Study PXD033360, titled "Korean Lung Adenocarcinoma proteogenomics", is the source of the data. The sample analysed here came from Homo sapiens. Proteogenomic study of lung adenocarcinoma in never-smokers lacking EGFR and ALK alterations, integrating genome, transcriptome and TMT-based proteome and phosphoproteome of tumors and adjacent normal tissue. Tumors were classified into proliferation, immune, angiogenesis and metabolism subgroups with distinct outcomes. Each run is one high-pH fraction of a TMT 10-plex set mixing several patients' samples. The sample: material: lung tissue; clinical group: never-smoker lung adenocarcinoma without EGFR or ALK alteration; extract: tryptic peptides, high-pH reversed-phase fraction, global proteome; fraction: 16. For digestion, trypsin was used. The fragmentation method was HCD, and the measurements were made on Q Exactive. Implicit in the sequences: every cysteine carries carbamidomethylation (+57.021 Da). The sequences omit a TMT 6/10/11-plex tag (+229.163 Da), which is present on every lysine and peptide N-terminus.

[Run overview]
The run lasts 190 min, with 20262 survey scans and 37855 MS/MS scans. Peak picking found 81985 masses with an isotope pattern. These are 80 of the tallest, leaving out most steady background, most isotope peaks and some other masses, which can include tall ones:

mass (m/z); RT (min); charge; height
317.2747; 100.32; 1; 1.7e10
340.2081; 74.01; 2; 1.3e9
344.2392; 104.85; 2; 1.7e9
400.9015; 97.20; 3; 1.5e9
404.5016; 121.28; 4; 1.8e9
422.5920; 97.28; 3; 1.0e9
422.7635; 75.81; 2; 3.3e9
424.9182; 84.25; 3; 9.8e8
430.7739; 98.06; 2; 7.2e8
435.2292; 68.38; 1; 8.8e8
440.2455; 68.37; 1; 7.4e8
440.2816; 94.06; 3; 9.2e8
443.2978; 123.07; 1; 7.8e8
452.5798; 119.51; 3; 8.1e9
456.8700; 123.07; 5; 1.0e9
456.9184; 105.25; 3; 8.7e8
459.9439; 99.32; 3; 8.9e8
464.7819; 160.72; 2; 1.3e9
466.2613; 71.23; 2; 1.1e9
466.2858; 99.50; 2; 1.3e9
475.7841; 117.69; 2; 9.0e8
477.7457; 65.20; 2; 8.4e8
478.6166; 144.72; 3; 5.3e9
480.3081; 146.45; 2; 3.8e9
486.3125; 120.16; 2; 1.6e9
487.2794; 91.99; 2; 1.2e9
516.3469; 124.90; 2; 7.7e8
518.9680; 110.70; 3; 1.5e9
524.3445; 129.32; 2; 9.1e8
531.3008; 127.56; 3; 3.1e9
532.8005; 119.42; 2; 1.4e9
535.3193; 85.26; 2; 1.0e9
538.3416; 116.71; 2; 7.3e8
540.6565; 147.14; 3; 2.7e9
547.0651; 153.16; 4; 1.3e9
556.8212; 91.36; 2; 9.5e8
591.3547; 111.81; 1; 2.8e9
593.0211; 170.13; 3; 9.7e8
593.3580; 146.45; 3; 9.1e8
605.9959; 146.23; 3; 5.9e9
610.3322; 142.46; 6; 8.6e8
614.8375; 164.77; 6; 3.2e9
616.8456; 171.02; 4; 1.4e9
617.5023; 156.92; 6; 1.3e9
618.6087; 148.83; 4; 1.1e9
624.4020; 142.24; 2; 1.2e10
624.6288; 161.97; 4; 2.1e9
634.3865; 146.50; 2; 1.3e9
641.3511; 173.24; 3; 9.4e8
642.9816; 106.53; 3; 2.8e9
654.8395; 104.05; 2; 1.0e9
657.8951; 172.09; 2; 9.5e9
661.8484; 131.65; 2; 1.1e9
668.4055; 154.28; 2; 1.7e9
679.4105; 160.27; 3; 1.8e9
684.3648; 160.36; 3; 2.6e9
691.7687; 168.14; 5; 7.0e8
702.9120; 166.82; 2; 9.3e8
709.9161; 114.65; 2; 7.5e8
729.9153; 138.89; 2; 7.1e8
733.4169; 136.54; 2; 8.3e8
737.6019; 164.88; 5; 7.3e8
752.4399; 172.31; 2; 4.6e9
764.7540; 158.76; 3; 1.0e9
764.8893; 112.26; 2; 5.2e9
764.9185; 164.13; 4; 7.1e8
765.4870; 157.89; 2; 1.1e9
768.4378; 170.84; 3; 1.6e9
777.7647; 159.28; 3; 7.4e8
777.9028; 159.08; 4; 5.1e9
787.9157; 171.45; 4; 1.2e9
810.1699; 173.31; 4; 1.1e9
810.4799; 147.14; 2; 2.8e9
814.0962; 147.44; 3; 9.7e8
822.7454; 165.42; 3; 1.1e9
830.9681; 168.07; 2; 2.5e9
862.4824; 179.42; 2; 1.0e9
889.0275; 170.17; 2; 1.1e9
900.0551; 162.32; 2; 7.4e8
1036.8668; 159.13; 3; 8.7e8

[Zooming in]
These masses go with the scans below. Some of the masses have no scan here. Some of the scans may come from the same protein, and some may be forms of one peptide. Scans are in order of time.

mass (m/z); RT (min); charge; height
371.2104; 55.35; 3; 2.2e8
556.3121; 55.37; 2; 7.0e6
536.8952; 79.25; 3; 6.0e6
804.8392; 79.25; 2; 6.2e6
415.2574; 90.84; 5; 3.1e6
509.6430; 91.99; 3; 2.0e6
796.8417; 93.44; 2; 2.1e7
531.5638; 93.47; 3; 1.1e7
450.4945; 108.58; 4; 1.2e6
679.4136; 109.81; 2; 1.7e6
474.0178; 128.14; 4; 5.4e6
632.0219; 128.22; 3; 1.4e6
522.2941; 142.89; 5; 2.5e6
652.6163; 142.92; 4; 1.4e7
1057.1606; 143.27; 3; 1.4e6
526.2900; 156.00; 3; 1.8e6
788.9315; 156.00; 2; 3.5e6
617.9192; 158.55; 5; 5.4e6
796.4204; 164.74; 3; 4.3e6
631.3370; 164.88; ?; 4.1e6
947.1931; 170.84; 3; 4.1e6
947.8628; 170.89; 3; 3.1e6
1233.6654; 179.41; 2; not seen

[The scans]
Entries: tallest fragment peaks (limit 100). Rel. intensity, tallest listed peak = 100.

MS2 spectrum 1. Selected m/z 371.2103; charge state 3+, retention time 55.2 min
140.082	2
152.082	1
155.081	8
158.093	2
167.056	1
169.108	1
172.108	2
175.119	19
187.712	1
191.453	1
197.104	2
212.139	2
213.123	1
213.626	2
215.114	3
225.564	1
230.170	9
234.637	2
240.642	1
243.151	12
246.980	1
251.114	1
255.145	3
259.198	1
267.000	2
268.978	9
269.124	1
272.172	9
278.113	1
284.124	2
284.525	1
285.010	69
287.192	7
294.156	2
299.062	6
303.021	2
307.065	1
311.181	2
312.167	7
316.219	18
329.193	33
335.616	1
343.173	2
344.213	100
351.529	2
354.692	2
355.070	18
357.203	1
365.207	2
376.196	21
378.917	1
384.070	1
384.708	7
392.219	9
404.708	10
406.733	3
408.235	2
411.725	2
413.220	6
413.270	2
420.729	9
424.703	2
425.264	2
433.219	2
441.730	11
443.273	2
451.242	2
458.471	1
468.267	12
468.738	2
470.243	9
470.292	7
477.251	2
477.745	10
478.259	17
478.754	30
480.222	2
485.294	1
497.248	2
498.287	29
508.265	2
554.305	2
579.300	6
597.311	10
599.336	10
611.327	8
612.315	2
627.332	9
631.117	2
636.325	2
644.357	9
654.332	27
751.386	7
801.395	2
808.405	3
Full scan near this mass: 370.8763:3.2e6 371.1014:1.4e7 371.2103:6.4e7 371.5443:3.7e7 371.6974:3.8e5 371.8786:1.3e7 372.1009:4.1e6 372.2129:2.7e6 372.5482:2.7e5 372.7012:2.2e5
Fragment annotation: 175.119 [y1+ +R]; 272.172 [y2+ +P]; 329.193 [y3+ +G]; 485.294 [y4+ +R]; 243.151 [y4++]; 384.708 [y7++ +PGE]; 413.220 [y8++ +G]; 287.192 [b1+ +G]; 344.213 [b2+ +G]; 498.287 [b4+ +PG]; 627.332 [b5+ +E]; 392.219 [b6++ +R]; 420.729 [b7++ +G]; 158.093 [y1-NH3+]; 255.145 [y2-NH3+]; 311.181 [y3-H2O+]; 312.167 [y3-NH3+]; 468.267 [y4-NH3+]; 234.637 [y4-NH3++]; 597.311 [y5-NH3+]; 654.332 [y6-NH3+]; 751.386 [y7-NH3+]; 376.196 [y7-NH3++]; 808.405 [y8-NH3+]; 404.708 [y8-NH3++]; 411.725 [b7-H2O++]; 259.198 [a1+]; 316.219 [a2+]; 413.270 [a3+]; 470.292 [a4+]; 599.336 [a5+]; 365.207 [p-H2O+++]; 155.081 [internal GP]; 284.124 [internal PGE]; 343.173 [internal GER]; 497.248 [internal PGERG]; 230.170 [cleaved tag]
Match: GGPGERGPR
Match confidence: 99%
Also possible: n/a
Source protein: Collagen alpha-1(VI) chain (COL6A1, P12109)

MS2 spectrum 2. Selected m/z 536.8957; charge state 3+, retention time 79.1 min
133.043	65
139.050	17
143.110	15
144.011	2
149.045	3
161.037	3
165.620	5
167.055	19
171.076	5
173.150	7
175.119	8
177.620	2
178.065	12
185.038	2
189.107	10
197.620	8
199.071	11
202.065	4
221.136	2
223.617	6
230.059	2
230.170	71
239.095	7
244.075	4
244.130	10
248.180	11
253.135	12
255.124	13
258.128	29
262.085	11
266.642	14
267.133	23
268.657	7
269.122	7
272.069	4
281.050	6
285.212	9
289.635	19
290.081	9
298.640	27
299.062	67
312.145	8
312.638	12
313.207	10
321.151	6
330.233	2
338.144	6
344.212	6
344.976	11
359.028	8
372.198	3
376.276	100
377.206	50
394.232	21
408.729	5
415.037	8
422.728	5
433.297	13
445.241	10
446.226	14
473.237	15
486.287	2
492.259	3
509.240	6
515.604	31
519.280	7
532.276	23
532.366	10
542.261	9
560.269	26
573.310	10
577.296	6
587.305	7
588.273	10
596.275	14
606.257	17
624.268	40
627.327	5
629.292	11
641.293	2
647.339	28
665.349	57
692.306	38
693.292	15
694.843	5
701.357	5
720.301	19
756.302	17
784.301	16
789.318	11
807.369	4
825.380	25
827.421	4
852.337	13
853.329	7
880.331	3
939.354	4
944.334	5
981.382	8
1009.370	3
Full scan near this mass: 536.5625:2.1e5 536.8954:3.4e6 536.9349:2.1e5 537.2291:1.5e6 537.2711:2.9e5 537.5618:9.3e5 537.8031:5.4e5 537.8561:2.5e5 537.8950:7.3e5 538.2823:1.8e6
Fragment annotation: 376.276 [y1+ +K]; 268.657 [y2++ +C]; 665.349 [y3+ +E]; 825.380 [y4+ +C]; 377.206 [b1+ +M(ox)]; 624.268 [b3+ +CS]; 784.301 [b4+ +C]; 944.334 [b5+ +C]; 519.280 [y2-NH3+]; 647.339 [y3-H2O+]; 807.369 [y4-H2O+]; 473.237 [b2-CH4SO+]; 560.269 [b3-CH4SO+]; 606.257 [b3-H2O+]; 720.301 [b4-CH4SO+]; 880.331 [b5-CH4SO+]; 1009.370 [b6-CH4SO+]; 509.240 [a2+]; 596.275 [a3+]; 756.302 [a4+]; 133.043 [immonium C(cam)]; 230.170 [cleaved tag]
Match: M(ox)CSCCECK
Match confidence: 99%
Also possible: n/a
Source protein: Collagen alpha-1(VI) chain (COL6A1, P12109)

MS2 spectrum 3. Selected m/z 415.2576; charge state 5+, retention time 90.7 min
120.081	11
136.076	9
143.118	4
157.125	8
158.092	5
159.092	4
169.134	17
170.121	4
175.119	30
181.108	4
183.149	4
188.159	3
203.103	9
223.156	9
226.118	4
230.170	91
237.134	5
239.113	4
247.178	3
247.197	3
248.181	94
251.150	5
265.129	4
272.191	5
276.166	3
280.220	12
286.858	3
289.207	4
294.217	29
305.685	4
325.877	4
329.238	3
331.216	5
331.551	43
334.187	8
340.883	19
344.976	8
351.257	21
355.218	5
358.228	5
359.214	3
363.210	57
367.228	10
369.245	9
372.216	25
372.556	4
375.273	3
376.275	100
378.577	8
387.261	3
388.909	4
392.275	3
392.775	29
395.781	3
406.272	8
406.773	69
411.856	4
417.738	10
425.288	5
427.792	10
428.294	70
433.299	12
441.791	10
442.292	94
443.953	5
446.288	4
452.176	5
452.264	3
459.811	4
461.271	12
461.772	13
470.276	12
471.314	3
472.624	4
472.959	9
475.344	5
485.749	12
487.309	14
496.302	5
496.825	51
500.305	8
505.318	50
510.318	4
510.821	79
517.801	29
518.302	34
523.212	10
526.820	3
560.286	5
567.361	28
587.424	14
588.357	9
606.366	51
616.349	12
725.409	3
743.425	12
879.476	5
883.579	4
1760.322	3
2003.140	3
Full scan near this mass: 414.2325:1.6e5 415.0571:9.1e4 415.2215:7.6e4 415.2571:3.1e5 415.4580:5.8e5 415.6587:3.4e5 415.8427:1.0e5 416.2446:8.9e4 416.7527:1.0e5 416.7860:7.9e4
Fragment annotation: 376.275 [y1+ +K]; 505.318 [y2+ +E]; 606.366 [y3+ +T]; 743.425 [y4+ +H]; 372.216 [y4++]; 470.276 [y6++ +PV]; 526.820 [y7++ +L]; 587.424 [b1+ +K]; 294.217 [b1++]; 406.773 [b3++ +PQ]; 883.579 [b4+ +A]; 442.292 [b4++]; 510.821 [b5++ +H]; 340.883 [b5+++]; 567.361 [b6++ +L]; 378.577 [b6+++]; 443.953 [b8+++ +PV]; 487.309 [y2-H2O+]; 588.357 [y3-H2O+]; 725.409 [y4-H2O+]; 363.210 [y4-H2O++]; 461.271 [y6-H2O++]; 518.302 [y7-NH3++]; 411.856 [p-NH3^5]; 223.156 [internal HL-CO]; 226.118 [internal PQ]; 237.134 [internal VH]; 239.113 [internal HT]; 251.150 [internal HL]; 334.187 [internal PVH]; 230.170 [cleaved tag]; 461.772 [y6-H2O++ M+1]
Match: KPQAHLPVHTEK
Match confidence: 99%
Also possible: n/a
Source protein: Trafficking protein particle complex subunit 8 (TRAPPC8, Q9Y2L5)

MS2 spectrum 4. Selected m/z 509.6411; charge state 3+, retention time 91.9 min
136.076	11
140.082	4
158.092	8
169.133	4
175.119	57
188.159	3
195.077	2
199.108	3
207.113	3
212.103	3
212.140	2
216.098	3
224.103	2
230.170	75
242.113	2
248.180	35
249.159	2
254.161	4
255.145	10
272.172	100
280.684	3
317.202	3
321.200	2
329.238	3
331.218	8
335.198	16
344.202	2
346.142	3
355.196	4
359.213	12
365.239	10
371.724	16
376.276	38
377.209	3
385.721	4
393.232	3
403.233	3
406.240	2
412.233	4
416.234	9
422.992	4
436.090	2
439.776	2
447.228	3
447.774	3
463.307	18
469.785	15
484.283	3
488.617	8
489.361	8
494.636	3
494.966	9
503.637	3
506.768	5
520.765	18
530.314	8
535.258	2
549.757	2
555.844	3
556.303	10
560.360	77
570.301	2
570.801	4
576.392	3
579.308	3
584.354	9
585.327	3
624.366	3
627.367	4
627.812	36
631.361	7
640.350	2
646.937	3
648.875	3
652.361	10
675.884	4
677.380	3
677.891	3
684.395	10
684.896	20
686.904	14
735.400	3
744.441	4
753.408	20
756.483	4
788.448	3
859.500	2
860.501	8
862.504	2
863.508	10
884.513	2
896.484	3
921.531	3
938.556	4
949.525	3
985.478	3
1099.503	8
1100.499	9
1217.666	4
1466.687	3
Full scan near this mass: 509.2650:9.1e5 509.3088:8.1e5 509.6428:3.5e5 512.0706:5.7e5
Fragment annotation: 376.276 [y1+ +K]; 463.307 [y2+ +S]; 560.360 [y3+ +P]; 280.684 [y3++]; 756.483 [y5+ +PV]; 555.844 [y8++ +PRT]; 584.354 [y9++ +G]; 359.213 [b1+ +E]; 416.234 [b2+ +G]; 335.198 [b4++ +PR]; 385.721 [b5++ +T]; 272.172 [y3-NH3++]; 652.361 [b4-NH3+]; 753.408 [b5-NH3+]; 377.209 [b5-NH3++]; 949.525 [b7-NH3+]; 331.218 [a1+]; 503.637 [p-NH3+++]; 412.233 [internal GPRT]; 230.170 [cleaved tag]
Match: EGPRTPVPSK via the M+1 peak
Match confidence: 99%
Also possible: n/a
Source protein: Coatomer subunit gamma-2 (COPG2, Q9UBF2)

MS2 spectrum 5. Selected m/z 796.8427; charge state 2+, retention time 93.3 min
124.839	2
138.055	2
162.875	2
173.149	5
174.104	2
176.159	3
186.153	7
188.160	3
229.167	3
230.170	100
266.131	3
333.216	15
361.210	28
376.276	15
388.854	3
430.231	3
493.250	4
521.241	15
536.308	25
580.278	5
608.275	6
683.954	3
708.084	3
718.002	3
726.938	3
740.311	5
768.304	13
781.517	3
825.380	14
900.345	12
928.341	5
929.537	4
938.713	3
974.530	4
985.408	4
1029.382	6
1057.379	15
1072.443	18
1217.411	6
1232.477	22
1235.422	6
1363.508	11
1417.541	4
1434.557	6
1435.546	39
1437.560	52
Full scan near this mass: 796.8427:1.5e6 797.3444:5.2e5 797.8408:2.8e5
Against scan 2, the neutral mass is about 15.99 Da lighter. Recurring here: scan 2's y1+ and y4+. Shifted by that mass: that scan's b1+ to 361.210, b3+ to 608.275, b4+ to 768.304, b5+ to 928.341.
Fragment annotation: 376.276 [y1+ +K]; 536.308 [y2+ +C]; 825.380 [y4+ +CE]; 985.408 [y5+ +C]; 1072.443 [y6+ +S]; 1232.477 [y7+ +C]; 361.210 [b1+ +M]; 521.241 [b2+ +C]; 608.275 [b3+ +S]; 768.304 [b4+ +C]; 928.341 [b5+ +C]; 1057.379 [b6+ +E]; 1217.411 [b7+ +C]; 333.216 [a1+]; 493.250 [a2+]; 580.278 [a3+]; 740.311 [a4+]; 900.345 [a5+]; 1029.382 [a6+]; 230.170 [cleaved tag]
Match: MCSCCECK
Match confidence: 99%
Also possible: n/a
Source protein: Collagen alpha-1(VI) chain (COL6A1, P12109)

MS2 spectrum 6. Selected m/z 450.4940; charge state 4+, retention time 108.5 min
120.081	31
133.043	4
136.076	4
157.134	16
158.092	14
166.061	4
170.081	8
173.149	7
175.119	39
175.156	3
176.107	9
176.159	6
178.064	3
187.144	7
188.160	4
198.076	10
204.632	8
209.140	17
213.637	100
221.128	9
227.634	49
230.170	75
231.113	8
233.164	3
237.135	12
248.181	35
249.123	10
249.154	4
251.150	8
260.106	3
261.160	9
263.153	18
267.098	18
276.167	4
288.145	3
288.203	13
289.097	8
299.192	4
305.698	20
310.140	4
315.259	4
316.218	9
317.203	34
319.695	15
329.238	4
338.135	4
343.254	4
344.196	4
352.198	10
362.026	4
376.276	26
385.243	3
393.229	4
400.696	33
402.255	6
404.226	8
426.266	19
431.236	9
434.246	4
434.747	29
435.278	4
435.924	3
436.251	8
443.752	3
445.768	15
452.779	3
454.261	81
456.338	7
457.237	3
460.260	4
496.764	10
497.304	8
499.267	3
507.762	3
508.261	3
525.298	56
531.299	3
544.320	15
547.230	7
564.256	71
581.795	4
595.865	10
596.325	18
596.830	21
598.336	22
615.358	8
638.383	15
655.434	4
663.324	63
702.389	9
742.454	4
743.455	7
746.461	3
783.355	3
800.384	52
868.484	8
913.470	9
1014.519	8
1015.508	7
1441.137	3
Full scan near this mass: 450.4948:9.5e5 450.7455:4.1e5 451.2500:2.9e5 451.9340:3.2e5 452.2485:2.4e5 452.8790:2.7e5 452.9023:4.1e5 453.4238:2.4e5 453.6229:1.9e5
Fragment annotation: 175.119 [y1+ +R]; 276.167 [y2+ +T]; 404.226 [y3+ +Q]; 564.256 [y4+ +C]; 663.324 [y5+ +V]; 800.384 [y6+ +H]; 400.696 [y6++]; 913.470 [y7+ +I]; 457.237 [y7++]; 1014.519 [y8+ +T]; 507.762 [y8++]; 317.203 [b1+ +S]; 454.261 [b2+ +H]; 227.634 [b2++]; 525.298 [b3+ +A]; 263.153 [b3++]; 638.383 [b4+ +I]; 319.695 [b4++]; 393.229 [b5++ +F]; 443.752 [b6++ +T]; 158.092 [y1-NH3+]; 547.230 [y4-NH3+]; 783.355 [y6-NH3+]; 436.251 [b2-H2O+]; 868.484 [b6-H2O+]; 434.747 [b6-H2O++]; 426.266 [a2+]; 497.304 [a3+]; 209.140 [internal HV-CO]; 221.128 [internal FT-CO]; 231.113 [internal FT-H2O]; 233.164 [internal IF-CO]; 237.135 [internal HV]; 249.123 [internal FT]; 251.150 [internal IH]; 260.106 [internal VC]; 261.160 [internal IF]; 289.097 [internal CQ]; 352.198 [internal TIH]; 499.267 [internal FTIH]; 120.081 [immonium F]; 133.043 [immonium C(cam)]; 230.170 [cleaved tag]; 508.261 [y8++ M+1]
Match: SHAIFTIHVCQTR
Match confidence: 99%
Also possible: n/a
Source protein: Kinesin-like protein KIF21A (KIF21A, Q7Z4S6)

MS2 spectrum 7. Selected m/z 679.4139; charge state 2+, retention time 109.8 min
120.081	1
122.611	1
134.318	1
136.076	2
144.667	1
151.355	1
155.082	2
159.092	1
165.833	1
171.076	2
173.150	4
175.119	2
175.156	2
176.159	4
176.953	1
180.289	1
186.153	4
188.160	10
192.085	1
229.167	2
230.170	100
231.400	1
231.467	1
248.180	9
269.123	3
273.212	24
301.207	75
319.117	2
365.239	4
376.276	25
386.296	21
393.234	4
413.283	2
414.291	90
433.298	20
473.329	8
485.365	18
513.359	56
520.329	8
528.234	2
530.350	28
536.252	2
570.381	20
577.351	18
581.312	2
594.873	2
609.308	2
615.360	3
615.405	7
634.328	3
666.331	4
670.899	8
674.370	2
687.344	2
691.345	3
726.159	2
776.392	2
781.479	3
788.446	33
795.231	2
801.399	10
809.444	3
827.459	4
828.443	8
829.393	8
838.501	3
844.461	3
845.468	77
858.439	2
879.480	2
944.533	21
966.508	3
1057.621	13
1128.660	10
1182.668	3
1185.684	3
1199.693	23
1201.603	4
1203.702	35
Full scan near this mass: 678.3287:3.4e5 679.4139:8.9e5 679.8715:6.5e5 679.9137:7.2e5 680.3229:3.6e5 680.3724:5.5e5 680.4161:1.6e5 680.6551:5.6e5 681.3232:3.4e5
Fragment annotation: 376.276 [y1+ +K]; 433.298 [y2+ +G]; 520.329 [y3+ +S]; 577.351 [y4+ +G]; 788.446 [y6+ +PN]; 845.468 [y7+ +G]; 944.533 [y8+ +V]; 1057.621 [y9+ +L]; 301.207 [b1+ +A]; 414.291 [b2+ +L]; 513.359 [b3+ +V]; 570.381 [b4+ +G]; 781.479 [b6+ +PN]; 838.501 [b7+ +G]; 674.370 [y5-NH3+]; 827.459 [y7-H2O+]; 828.443 [y7-NH3+]; 273.212 [a1+]; 386.296 [a2+]; 485.365 [a3+]; 670.899 [p-NH3++]; 155.082 [internal GP]; 269.123 [internal GPN]; 230.170 [cleaved tag]
Match: ALVGPNGSGK
Match confidence: 99%
Also possible: n/a
Source protein: Antigen peptide transporter 2 (TAP2, Q03519) (or a close relative)

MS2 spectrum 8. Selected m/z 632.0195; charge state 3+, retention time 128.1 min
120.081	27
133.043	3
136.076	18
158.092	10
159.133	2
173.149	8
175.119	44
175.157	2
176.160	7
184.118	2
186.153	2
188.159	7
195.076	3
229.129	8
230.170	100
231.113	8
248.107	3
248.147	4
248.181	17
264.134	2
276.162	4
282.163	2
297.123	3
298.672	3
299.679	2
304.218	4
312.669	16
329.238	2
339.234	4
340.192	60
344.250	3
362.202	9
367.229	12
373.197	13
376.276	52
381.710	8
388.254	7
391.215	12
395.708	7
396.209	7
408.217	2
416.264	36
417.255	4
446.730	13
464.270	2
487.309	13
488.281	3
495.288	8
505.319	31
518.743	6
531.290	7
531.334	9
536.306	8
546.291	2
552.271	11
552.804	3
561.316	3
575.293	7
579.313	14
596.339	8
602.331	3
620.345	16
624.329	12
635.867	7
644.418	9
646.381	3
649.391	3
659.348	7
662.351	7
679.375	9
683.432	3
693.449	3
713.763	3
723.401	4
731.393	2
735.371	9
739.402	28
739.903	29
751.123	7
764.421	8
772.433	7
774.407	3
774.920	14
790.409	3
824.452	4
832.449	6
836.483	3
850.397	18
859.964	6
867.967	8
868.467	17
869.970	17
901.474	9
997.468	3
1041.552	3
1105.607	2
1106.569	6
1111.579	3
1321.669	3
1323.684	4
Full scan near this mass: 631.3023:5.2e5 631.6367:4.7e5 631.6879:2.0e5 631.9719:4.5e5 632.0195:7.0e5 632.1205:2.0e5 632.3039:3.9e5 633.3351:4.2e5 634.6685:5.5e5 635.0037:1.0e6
Fragment annotation: 175.119 [y1+ +R]; 416.264 [y4+ +AVA]; 531.290 [y5+ +D]; 659.348 [y6+ +Q]; 772.433 [y7+ +I]; 901.474 [y8+ +E]; 367.229 [b1+ +H]; 184.118 [b1++]; 495.288 [b2+ +Q]; 248.147 [b2++]; 624.329 [b3+ +E]; 312.669 [b3++]; 723.401 [b4+ +V]; 362.202 [b4++]; 836.483 [b5+ +L]; 561.316 [b7++ +RE]; 739.402 [b10++ +IQD]; 774.920 [b11++ +A]; 824.452 [b12++ +V]; 859.964 [b13++ +A]; 158.092 [y1-NH3+]; 229.129 [y2-NH3+]; 488.281 [b6-NH3++]; 552.804 [b7-NH3++]; 339.234 [a1+]; 596.339 [a3+]; 230.170 [cleaved tag]; 739.903 [b10++ M+1]
Match: HQEVLREIQDAVAR via the M+1 peak
Match confidence: 99%
Also possible: n/a
Source protein: Antigen peptide transporter 2 (TAP2, Q03519)

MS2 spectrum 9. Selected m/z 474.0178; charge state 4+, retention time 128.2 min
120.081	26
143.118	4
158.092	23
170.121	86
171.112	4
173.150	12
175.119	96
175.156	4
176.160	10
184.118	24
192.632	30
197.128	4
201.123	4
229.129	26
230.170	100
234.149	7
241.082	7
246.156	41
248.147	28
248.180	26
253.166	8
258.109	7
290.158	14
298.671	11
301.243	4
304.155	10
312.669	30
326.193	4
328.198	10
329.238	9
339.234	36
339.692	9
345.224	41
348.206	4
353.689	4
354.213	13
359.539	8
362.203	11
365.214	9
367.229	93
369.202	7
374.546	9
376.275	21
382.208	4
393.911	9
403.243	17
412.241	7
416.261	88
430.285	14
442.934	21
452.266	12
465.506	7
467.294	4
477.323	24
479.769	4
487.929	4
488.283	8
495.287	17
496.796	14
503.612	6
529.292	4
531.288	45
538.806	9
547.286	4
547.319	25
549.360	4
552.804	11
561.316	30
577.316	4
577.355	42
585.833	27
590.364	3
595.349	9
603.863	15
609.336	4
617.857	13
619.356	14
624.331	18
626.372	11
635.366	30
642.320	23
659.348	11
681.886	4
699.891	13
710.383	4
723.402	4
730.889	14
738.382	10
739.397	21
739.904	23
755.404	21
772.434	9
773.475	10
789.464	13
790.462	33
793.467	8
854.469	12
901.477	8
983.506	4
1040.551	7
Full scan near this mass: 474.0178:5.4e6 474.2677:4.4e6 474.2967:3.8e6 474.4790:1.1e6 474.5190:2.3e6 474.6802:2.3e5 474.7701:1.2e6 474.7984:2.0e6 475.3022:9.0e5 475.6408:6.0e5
Fragment annotation: 175.119 [y1+ +R]; 246.156 [y2+ +A]; 345.224 [y3+ +V]; 416.261 [y4+ +A]; 531.288 [y5+ +D]; 659.348 [y6+ +Q]; 772.434 [y7+ +I]; 901.477 [y8+ +E]; 529.292 [y9++ +R]; 585.833 [y10++ +L]; 635.366 [y11++ +V]; 699.891 [y12++ +E]; 367.229 [b1+ +H]; 184.118 [b1++]; 495.287 [b2+ +Q]; 248.147 [b2++]; 624.331 [b3+ +E]; 312.669 [b3++]; 723.402 [b4+ +V]; 362.203 [b4++]; 496.796 [b6++ +LR]; 561.316 [b7++ +E]; 374.546 [b7+++]; 617.857 [b8++ +I]; 412.241 [b8+++]; 681.886 [b9++ +Q]; 739.397 [b10++ +D]; 158.092 [y1-NH3+]; 229.129 [y2-NH3+]; 328.198 [y3-NH3+]; 642.320 [y6-NH3+]; 755.404 [y7-NH3+]; 1040.551 [y9-NH3+]; 577.316 [y10-NH3++]; 304.155 [b3-NH3++]; 353.689 [b4-NH3++]; 488.283 [b6-NH3++]; 552.804 [b7-NH3++]; 730.889 [b10-NH3++]; 339.234 [a1+]; 467.294 [a2+]; 143.118 [internal AV-CO]; 171.112 [internal AV]; 258.109 [internal QE]; 230.170 [cleaved tag]; 739.904 [b10++ M+1]
Match: HQEVLREIQDAVAR
Match confidence: 99%
Also possible: n/a
Source protein: Antigen peptide transporter 2 (TAP2, Q03519)

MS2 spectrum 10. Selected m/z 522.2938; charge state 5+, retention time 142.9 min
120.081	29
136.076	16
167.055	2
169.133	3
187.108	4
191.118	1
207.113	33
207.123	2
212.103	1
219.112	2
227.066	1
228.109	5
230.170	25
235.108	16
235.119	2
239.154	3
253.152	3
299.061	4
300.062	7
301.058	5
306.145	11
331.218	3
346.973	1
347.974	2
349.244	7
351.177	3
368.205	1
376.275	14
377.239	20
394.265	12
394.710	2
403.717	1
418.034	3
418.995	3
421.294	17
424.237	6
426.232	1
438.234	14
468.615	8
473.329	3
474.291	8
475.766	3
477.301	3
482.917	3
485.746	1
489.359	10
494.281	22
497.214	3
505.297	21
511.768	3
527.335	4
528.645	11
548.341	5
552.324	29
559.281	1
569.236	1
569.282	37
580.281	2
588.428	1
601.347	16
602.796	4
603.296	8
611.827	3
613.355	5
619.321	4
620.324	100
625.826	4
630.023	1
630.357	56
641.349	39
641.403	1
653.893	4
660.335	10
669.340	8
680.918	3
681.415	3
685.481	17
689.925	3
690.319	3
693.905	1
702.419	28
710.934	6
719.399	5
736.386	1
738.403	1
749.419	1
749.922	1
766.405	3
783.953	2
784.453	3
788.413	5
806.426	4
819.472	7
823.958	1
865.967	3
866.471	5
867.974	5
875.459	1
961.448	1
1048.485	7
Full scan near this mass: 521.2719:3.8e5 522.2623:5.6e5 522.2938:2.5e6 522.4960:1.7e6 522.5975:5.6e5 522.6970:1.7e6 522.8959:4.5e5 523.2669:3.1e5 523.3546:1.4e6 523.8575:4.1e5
Fragment annotation: 376.275 [y1+ +K]; 489.359 [y2+ +L]; 588.428 [y3+ +V]; 685.481 [y4+ +P]; 421.294 [y5++ +R]; 527.335 [y7++ +PD]; 710.934 [y10++ +PNR]; 474.291 [y10+++]; 528.645 [y11+++ +Y]; 552.324 [y12+++ +A]; 601.347 [y13+++ +F]; 630.357 [y14+++ +S]; 377.239 [b1+ +F]; 505.297 [b2+ +Q]; 620.324 [b3+ +D]; 719.399 [b4+ +V]; 806.426 [b5+ +S]; 653.893 [y9-NH3++]; 702.419 [y10-NH3++]; 783.953 [y11-NH3++]; 819.472 [y12-NH3++]; 603.296 [b3-NH3+]; 788.413 [b5-H2O+]; 349.244 [a1+]; 477.301 [a2+]; 187.108 [internal VS]; 191.118 [internal FA-CO]; 207.113 [internal SF-CO]; 212.103 [internal PN]; 219.112 [internal FA]; 235.108 [internal SF]; 306.145 [internal SFA]; 368.205 [internal PNR]; 580.281 [internal PNRPD]; 736.386 [internal PNRPDR]; 120.081 [immonium F]; 136.076 [immonium Y]; 230.170 [cleaved tag]; 784.453 [y11-NH3++ M+1]
Match: FQDVSFAYPNRPDRPVLK
Match confidence: 99%
Also possible: n/a
Source protein: Antigen peptide transporter 2 (TAP2, Q03519)

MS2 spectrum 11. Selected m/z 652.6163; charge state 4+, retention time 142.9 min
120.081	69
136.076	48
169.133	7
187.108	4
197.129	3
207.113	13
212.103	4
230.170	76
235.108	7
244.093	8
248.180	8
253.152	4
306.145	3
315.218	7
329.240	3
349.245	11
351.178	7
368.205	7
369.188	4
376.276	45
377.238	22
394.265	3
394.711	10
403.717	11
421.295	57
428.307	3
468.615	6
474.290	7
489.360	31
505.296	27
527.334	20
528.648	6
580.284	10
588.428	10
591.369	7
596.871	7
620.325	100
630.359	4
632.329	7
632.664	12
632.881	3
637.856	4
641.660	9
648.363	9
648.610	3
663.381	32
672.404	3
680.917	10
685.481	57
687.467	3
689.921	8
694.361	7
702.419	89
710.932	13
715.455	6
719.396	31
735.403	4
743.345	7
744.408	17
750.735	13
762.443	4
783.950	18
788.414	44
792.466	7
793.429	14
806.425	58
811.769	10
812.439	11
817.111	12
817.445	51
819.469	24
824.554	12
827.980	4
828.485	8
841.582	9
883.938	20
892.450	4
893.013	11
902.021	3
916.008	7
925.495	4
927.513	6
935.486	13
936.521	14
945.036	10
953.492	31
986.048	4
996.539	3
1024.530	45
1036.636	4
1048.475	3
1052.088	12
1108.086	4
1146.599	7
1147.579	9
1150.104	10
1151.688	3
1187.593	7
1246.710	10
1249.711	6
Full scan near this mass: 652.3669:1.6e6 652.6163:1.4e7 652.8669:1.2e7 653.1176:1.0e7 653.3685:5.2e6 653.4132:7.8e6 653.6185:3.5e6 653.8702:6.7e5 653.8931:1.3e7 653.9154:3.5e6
The same neutral mass as scan 10, at another charge and at about the same time. Shared peaks include scan 10's y3+, y4+, y5++, y7++, y10++, y10+++, y11+++ and y14+++.
Fragment annotation: 376.276 [y1+ +K]; 489.360 [y2+ +L]; 588.428 [y3+ +V]; 685.481 [y4+ +P]; 841.582 [y5+ +R]; 421.295 [y5++]; 527.334 [y7++ +PD]; 710.932 [y10++ +PNR]; 474.290 [y10+++]; 792.466 [y11++ +Y]; 528.648 [y11+++]; 827.980 [y12++ +A]; 945.036 [y14++ +SF]; 630.359 [y14+++]; 663.381 [y15+++ +V]; 1052.088 [y16++ +D]; 744.408 [y17+++ +Q]; 377.238 [b1+ +F]; 505.296 [b2+ +Q]; 620.325 [b3+ +D]; 719.396 [b4+ +V]; 806.425 [b5+ +S]; 953.492 [b6+ +F]; 1024.530 [b7+ +A]; 1187.593 [b8+ +Y]; 883.938 [b13++]; 641.660 [b14+++ +R]; 824.554 [y5-NH3+]; 1036.636 [y7-NH3+]; 596.871 [y8-NH3++]; 702.419 [y10-NH3++]; 783.950 [y11-NH3++]; 819.469 [y12-NH3++]; 893.013 [y13-NH3++]; 936.521 [y14-NH3++]; 986.048 [y15-NH3++]; 788.414 [b5-H2O+]; 935.486 [b6-H2O+]; 1108.086 [b17-NH3++]; 349.245 [a1+]; 925.495 [a6+]; 996.539 [a7+]; 648.363 [p-NH3++++]; 169.133 [internal PV-CO]; 187.108 [internal VS]; 197.129 [internal PV]; 207.113 [internal SF-CO]; 212.103 [internal PN]; 235.108 [internal SF]; 244.093 [internal QD]; 306.145 [internal SFA]; 368.205 [internal PNR]; 369.188 [internal RPD]; 580.284 [internal PNRPD]; 120.081 [immonium F]; 136.076 [immonium Y]; 230.170 [cleaved tag]; 648.610 [p-NH3++++ M+1]; 828.485 [y12++ M+1]
Match: FQDVSFAYPNRPDRPVLK
Match confidence: 99%
Also possible: n/a
Source protein: Antigen peptide transporter 2 (TAP2, Q03519)

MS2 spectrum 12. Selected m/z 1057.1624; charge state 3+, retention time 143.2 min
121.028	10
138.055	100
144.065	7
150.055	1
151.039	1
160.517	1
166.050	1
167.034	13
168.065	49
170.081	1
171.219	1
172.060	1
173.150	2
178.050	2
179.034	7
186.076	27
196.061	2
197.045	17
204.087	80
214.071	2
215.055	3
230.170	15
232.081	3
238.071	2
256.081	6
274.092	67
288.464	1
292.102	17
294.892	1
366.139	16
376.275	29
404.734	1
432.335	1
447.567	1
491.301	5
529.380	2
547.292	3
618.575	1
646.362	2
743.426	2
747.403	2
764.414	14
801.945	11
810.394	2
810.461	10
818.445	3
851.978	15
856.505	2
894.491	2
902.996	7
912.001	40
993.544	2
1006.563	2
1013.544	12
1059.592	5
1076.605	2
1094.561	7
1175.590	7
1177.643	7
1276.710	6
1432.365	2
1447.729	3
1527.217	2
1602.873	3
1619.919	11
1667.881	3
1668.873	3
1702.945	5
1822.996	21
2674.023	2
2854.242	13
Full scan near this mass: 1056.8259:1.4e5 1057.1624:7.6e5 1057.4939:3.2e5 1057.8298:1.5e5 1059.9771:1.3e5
Fragment annotation: 376.275 [y1+ +K]; 491.301 [y2+ +D]; 764.414 [y4+ +CI]; 1076.605 [y7+ +AQI]; 1177.643 [y8+ +T]; 1276.710 [y9+ +V]; 743.426 [b5+]; 856.505 [b6+ +I]; 138.055 [ox HexNAc fragment]; 144.065 [ox HexNAc fragment]; 168.065 [ox HexNAc-2H2O]; 186.076 [ox HexNAc-H2O]; 204.087 [ox HexNAc]; 274.092 [ox NeuAc-H2O]; 292.102 [ox NeuAc]; 366.139 [ox HexHexNAc]; 810.461 [Y0++]; 912.001 [Y1++]; 1013.544 [Y2++]; 1094.561 [Y3++]; 1175.590 [Y4++]; 1619.919 [Y0+]; 1822.996 [Y1+]; 230.170 [cleaved tag]
Match: N(HexNAc3Hex4NeuAc1)VTAQICIDK via the M+1 peak
Match confidence: 90%
Also possible: n/a
Source protein: Collagen alpha-1(VI) chain (COL6A1, P12109)

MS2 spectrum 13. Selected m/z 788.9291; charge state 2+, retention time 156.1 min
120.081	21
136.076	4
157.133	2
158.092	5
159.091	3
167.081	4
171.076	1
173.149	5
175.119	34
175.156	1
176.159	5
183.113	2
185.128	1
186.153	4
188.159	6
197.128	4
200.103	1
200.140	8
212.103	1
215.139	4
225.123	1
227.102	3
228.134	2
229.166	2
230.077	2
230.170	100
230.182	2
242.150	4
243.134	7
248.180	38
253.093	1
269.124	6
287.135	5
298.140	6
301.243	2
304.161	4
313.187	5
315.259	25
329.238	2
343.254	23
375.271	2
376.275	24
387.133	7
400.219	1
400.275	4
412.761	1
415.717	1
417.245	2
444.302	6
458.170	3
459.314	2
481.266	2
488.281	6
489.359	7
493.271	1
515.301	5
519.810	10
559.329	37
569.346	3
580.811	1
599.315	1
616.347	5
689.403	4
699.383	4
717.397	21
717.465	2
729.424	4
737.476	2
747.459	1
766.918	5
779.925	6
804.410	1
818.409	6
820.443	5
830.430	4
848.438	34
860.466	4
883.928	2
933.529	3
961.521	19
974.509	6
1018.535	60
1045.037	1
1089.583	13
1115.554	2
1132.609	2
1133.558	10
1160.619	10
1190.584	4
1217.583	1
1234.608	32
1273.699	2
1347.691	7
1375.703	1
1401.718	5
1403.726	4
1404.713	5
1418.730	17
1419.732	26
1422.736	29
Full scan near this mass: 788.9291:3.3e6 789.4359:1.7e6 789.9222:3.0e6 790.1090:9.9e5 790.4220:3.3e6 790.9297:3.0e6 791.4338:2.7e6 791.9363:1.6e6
Fragment annotation: 175.119 [y1+ +R]; 304.161 [y2+ +E]; 417.245 [y3+ +I]; 488.281 [y4+ +A]; 729.424 [y6+ +LQ]; 860.466 [y7+ +M]; 1018.535 [y9+ +GT]; 1133.558 [y10+ +D]; 1234.608 [y11+ +T]; 343.254 [b1+ +I]; 444.302 [b2+ +T]; 559.329 [b3+ +D]; 616.347 [b4+ +G]; 717.397 [b5+ +T]; 848.438 [b6+ +M]; 961.521 [b7+ +L]; 1089.583 [b8+ +Q]; 1160.619 [b9+ +A]; 1273.699 [b10+ +I]; 158.092 [y1-NH3+]; 287.135 [y2-NH3+]; 400.219 [y3-NH3+]; 599.315 [y5-NH3+]; 1115.554 [y10-H2O+]; 1217.583 [y11-NH3+]; 699.383 [b5-H2O+]; 830.430 [b6-H2O+]; 315.259 [a1+]; 689.403 [a5+]; 820.443 [a6+]; 933.529 [a7+]; 779.925 [p-H2O++]; 157.133 [internal AI-CO]; 185.128 [internal AI]; 200.103 [internal QA]; 215.139 [internal IE-CO]; 225.123 [internal IE-H2O]; 242.150 [internal LQ]; 243.134 [internal IE]; 313.187 [internal LQA]; 230.170 [cleaved tag]
Match: ITDGTMLQAIER
Match confidence: 99%
Also possible: n/a
Source protein: Coatomer subunit gamma-2 (COPG2, Q9UBF2)

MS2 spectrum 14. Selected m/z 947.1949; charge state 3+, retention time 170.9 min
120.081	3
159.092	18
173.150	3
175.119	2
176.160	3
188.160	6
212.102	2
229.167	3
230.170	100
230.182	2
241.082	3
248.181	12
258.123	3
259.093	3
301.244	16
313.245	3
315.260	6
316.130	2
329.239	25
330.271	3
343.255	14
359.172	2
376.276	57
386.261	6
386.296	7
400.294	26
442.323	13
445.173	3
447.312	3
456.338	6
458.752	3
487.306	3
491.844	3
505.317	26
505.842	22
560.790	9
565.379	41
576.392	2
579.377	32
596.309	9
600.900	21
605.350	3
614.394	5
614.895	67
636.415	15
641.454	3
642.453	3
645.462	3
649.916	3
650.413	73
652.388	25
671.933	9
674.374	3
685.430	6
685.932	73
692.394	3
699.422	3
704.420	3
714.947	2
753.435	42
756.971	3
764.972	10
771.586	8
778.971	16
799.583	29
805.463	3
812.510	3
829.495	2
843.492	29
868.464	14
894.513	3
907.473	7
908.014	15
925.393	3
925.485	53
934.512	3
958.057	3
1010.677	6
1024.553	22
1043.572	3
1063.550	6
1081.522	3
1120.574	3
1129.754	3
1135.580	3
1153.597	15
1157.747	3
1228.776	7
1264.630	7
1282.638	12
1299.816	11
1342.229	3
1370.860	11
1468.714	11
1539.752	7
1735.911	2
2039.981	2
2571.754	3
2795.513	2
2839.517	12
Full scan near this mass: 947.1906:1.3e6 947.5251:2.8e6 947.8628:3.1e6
Fragment annotation: 376.276 [y1+ +K]; 505.317 [y2+ +E]; 652.388 [y3+ +F]; 753.435 [y4+ +T]; 868.464 [y5+ +D]; 925.485 [y6+ +G]; 1024.553 [y7+ +V]; 1153.597 [y8+ +E]; 1282.638 [y9+ +E]; 1468.714 [y10+ +W]; 1539.752 [y11+ +A]; 2039.981 [y16+]; 329.239 [b1+ +V]; 442.323 [b2+ +L]; 799.583 [b3+ +K]; 400.294 [b3++]; 1010.677 [b5+ +PN]; 505.842 [b5++]; 1157.747 [b6+ +F]; 579.377 [b6++]; 1228.776 [b7+ +A]; 614.895 [b7++]; 1299.816 [b8+ +A]; 650.413 [b8++]; 1370.860 [b9+ +A]; 685.932 [b9++]; 778.971 [b10++ +W]; 843.492 [b11++ +E]; 908.014 [b12++ +E]; 1043.572 [b15++ +VGD]; 487.306 [y2-H2O+]; 907.473 [y6-H2O+]; 1135.580 [y8-H2O+]; 1264.630 [y9-H2O+]; 301.244 [a1+]; 771.586 [a3+]; 1129.754 [a6+]; 212.102 [internal PN]; 241.082 [internal EE-H2O]; 258.123 [internal AW]; 259.093 [internal EE]; 316.130 [internal WE]; 359.172 [internal PNF]; 445.173 [internal WEE]; 120.081 [immonium F]; 159.092 [immonium W]; 230.170 [cleaved tag]
Match: VLKPNFAAAWEEVGDTFEK via the M+1 peak
Match confidence: 99%
Also possible: n/a
Source protein: Coatomer subunit gamma-2 (COPG2, Q9UBF2)

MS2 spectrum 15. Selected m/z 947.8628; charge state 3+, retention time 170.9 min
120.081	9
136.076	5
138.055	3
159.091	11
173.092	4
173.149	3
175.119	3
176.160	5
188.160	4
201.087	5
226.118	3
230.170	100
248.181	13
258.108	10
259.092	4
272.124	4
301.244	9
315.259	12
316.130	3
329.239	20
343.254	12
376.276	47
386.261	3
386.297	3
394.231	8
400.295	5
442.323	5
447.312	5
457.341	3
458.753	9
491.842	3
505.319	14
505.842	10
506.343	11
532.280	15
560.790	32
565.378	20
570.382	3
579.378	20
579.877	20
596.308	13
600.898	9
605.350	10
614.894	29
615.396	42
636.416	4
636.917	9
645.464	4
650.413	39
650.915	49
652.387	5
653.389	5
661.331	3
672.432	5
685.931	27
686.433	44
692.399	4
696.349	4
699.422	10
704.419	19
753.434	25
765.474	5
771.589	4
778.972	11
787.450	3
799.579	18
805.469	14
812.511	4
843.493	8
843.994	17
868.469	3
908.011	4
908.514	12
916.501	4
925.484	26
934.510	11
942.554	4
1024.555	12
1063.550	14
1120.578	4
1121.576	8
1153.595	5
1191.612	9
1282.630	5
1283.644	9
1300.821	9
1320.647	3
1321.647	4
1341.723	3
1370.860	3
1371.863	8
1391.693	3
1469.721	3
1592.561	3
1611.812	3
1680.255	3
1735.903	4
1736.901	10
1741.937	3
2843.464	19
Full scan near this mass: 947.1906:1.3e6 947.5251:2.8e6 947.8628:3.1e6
Fragment annotation: 376.276 [y1+ +K]; 505.319 [y2+ +E]; 652.387 [y3+ +F]; 753.434 [y4+ +T]; 868.469 [y5+ +D]; 925.484 [y6+ +G]; 1024.555 [y7+ +V]; 1153.595 [y8+ +E]; 1282.630 [y9+ +E]; 329.239 [b1+ +V]; 442.323 [b2+ +L]; 799.579 [b3+ +K]; 400.295 [b3++]; 505.842 [b5++ +PN]; 579.378 [b6++ +F]; 614.894 [b7++ +A]; 650.413 [b8++ +A]; 1370.860 [b9+ +A]; 685.931 [b9++]; 778.972 [b10++ +W]; 843.493 [b11++ +E]; 908.011 [b12++ +E]; 301.244 [a1+]; 771.589 [a3+]; 272.124 [internal VGD]; 120.081 [immonium F]; 159.091 [immonium W]; 230.170 [cleaved tag]; 506.343 [b5++ M+1]; 579.877 [b6++ M+1]; 615.396 [b7++ M+1]; 650.915 [b8++ M+1]; 653.389 [y3+ M+1]; 686.433 [b9++ M+1]; 843.994 [b11++ M+1]; 908.514 [b12++ M+1]; 1283.644 [y9+ M+1]; 1371.863 [b9+ M+1]
Match: VLKPNFAAAWEEVGDTFEK via the M+3 peak
Match confidence: 99%
Also possible: n/a
Source protein: Coatomer subunit gamma-2 (COPG2, Q9UBF2)

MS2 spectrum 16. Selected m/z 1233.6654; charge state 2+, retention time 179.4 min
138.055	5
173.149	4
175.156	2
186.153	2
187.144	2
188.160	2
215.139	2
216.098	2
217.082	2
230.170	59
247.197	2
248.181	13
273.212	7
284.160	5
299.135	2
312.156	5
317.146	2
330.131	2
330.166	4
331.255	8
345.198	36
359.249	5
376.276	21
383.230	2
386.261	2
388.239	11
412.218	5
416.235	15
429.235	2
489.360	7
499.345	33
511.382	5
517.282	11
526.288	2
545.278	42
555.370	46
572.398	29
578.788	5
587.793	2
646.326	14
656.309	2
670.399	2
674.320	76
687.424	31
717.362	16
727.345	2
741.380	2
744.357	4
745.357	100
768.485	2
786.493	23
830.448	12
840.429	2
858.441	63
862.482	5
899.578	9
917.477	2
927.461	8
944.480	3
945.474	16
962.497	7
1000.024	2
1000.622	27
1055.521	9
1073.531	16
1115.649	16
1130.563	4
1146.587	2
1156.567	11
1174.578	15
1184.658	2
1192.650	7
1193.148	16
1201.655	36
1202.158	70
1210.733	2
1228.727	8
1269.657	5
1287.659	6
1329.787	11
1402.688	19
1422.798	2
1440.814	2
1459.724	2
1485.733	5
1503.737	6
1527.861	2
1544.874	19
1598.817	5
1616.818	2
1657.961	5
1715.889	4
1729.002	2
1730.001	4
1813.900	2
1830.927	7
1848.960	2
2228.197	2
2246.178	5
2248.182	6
Fragment annotation: 376.276 [y1+ +K]; 489.360 [y2+ +I]; 345.198 [b1+ +D]; 416.235 [b2+ +A]; 545.278 [b3+ +E]; 674.320 [b4+ +E]; 745.357 [b5+ +A]; 858.441 [b6+ +I]; 945.474 [b7+ +S]; 1073.531 [b8+ +Q]; 1174.578 [b9+ +T]; 1287.659 [b10+ +I]; 1402.688 [b11+ +D]; 1503.737 [b12+ +T]; 1616.818 [b13+ +I]; 1715.889 [b14+ +V]; 1830.927 [b15+ +D]; 359.249 [y1-NH3+]; 572.398 [y3-CH4SO+]; 687.424 [y4-CH4SO+]; 786.493 [y5-CH4SO+]; 899.578 [y6-CH4SO+]; 1000.622 [y7-CH4SO+]; 1115.649 [y8-CH4SO+]; 1228.727 [y9-CH4SO+]; 1329.787 [y10-CH4SO+]; 1544.874 [y12-CH4SO+]; 1657.961 [y13-CH4SO+]; 1729.002 [y14-CH4SO+]; 656.309 [b4-H2O+]; 727.345 [b5-H2O+]; 840.429 [b6-H2O+]; 927.461 [b7-H2O+]; 1055.521 [b8-H2O+]; 1156.567 [b9-H2O+]; 1269.657 [b10-H2O+]; 1485.733 [b12-H2O+]; 1598.817 [b13-H2O+]; 1813.900 [b15-NH3+]; 388.239 [a2+]; 517.282 [a3+]; 646.326 [a4+]; 717.362 [a5+]; 830.448 [a6+]; 917.477 [a7+]; 1146.587 [a9+]; 1201.655 [p-CH4SO++]; 187.144 [internal TI-CO]; 215.139 [internal TI]; 216.098 [internal SQ]; 217.082 [internal DT]; 299.135 [internal SQT-H2O]; 312.156 [internal TID-H2O]; 317.146 [internal SQT]; 330.131 [internal AEE]; 330.166 [internal TID]; 429.235 [internal DTIV]; 230.170 [cleaved tag]; 1202.158 [p-CH4SO++ M+1]; 1730.001 [y14-CH4SO+ M+1]
Match: DAEEAISQTIDTIVDM(ox)IK
Match confidence: 90%
Also possible: n/a
Source protein: Collagen alpha-1(VI) chain (COL6A1, P12109)

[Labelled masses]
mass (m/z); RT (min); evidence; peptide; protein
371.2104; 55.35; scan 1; GGPGERGPR; COL6A1
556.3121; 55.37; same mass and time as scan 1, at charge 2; GGPGERGPR; COL6A1
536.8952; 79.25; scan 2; M(ox)CSCCECK; COL6A1
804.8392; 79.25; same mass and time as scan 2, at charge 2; M(ox)CSCCECK; COL6A1
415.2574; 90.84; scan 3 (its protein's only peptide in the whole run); KPQAHLPVHTEK; TRAPPC8 (rests on one peptide)
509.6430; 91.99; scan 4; EGPRTPVPSK via the M+1 peak; COPG2
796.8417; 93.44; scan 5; MCSCCECK; COL6A1
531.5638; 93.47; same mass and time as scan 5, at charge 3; MCSCCECK; COL6A1
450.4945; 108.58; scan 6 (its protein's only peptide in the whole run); SHAIFTIHVCQTR; KIF21A (rests on one peptide)
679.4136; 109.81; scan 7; ALVGPNGSGK; TAP2 (or a close relative)
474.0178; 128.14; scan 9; HQEVLREIQDAVAR; TAP2
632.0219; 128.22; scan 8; HQEVLREIQDAVAR via the M+1 peak; TAP2
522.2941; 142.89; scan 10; FQDVSFAYPNRPDRPVLK; TAP2
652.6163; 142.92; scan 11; FQDVSFAYPNRPDRPVLK; TAP2
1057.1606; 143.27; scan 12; N(HexNAc3Hex4NeuAc1)VTAQICIDK via the M+1 peak; COL6A1
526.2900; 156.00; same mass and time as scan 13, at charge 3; ITDGTMLQAIER; COPG2
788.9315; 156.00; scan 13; ITDGTMLQAIER; COPG2
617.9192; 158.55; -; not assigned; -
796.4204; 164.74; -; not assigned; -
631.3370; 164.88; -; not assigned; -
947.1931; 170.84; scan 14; VLKPNFAAAWEEVGDTFEK via the M+1 peak; COPG2
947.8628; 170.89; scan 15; VLKPNFAAAWEEVGDTFEK via the M+3 peak; COPG2
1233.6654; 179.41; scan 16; DAEEAISQTIDTIVDM(ox)IK; COL6A1

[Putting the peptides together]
- Scans 1, 2, 5, 12 and 16: 4 peptides of Collagen alpha-1(VI) chain (COL6A1, P12109). These scans cover residues 223-240, 425-433, 603-610 and 804-813 of its 1028 residues.
- Scans 4, 13, 14 and 15: 3 peptides of Coatomer subunit gamma-2 (COPG2, Q9UBF2). These scans cover residues 131-142, 462-471 and 764-782 of its 871 residues.
- Scans 7, 8, 9, 10 and 11: 3 peptides of Antigen peptide transporter 2 (TAP2, Q03519). These scans cover residues 314-327, 470-487 and 500-509 of its 686 residues. 1 of the peptides could also come from a close relative.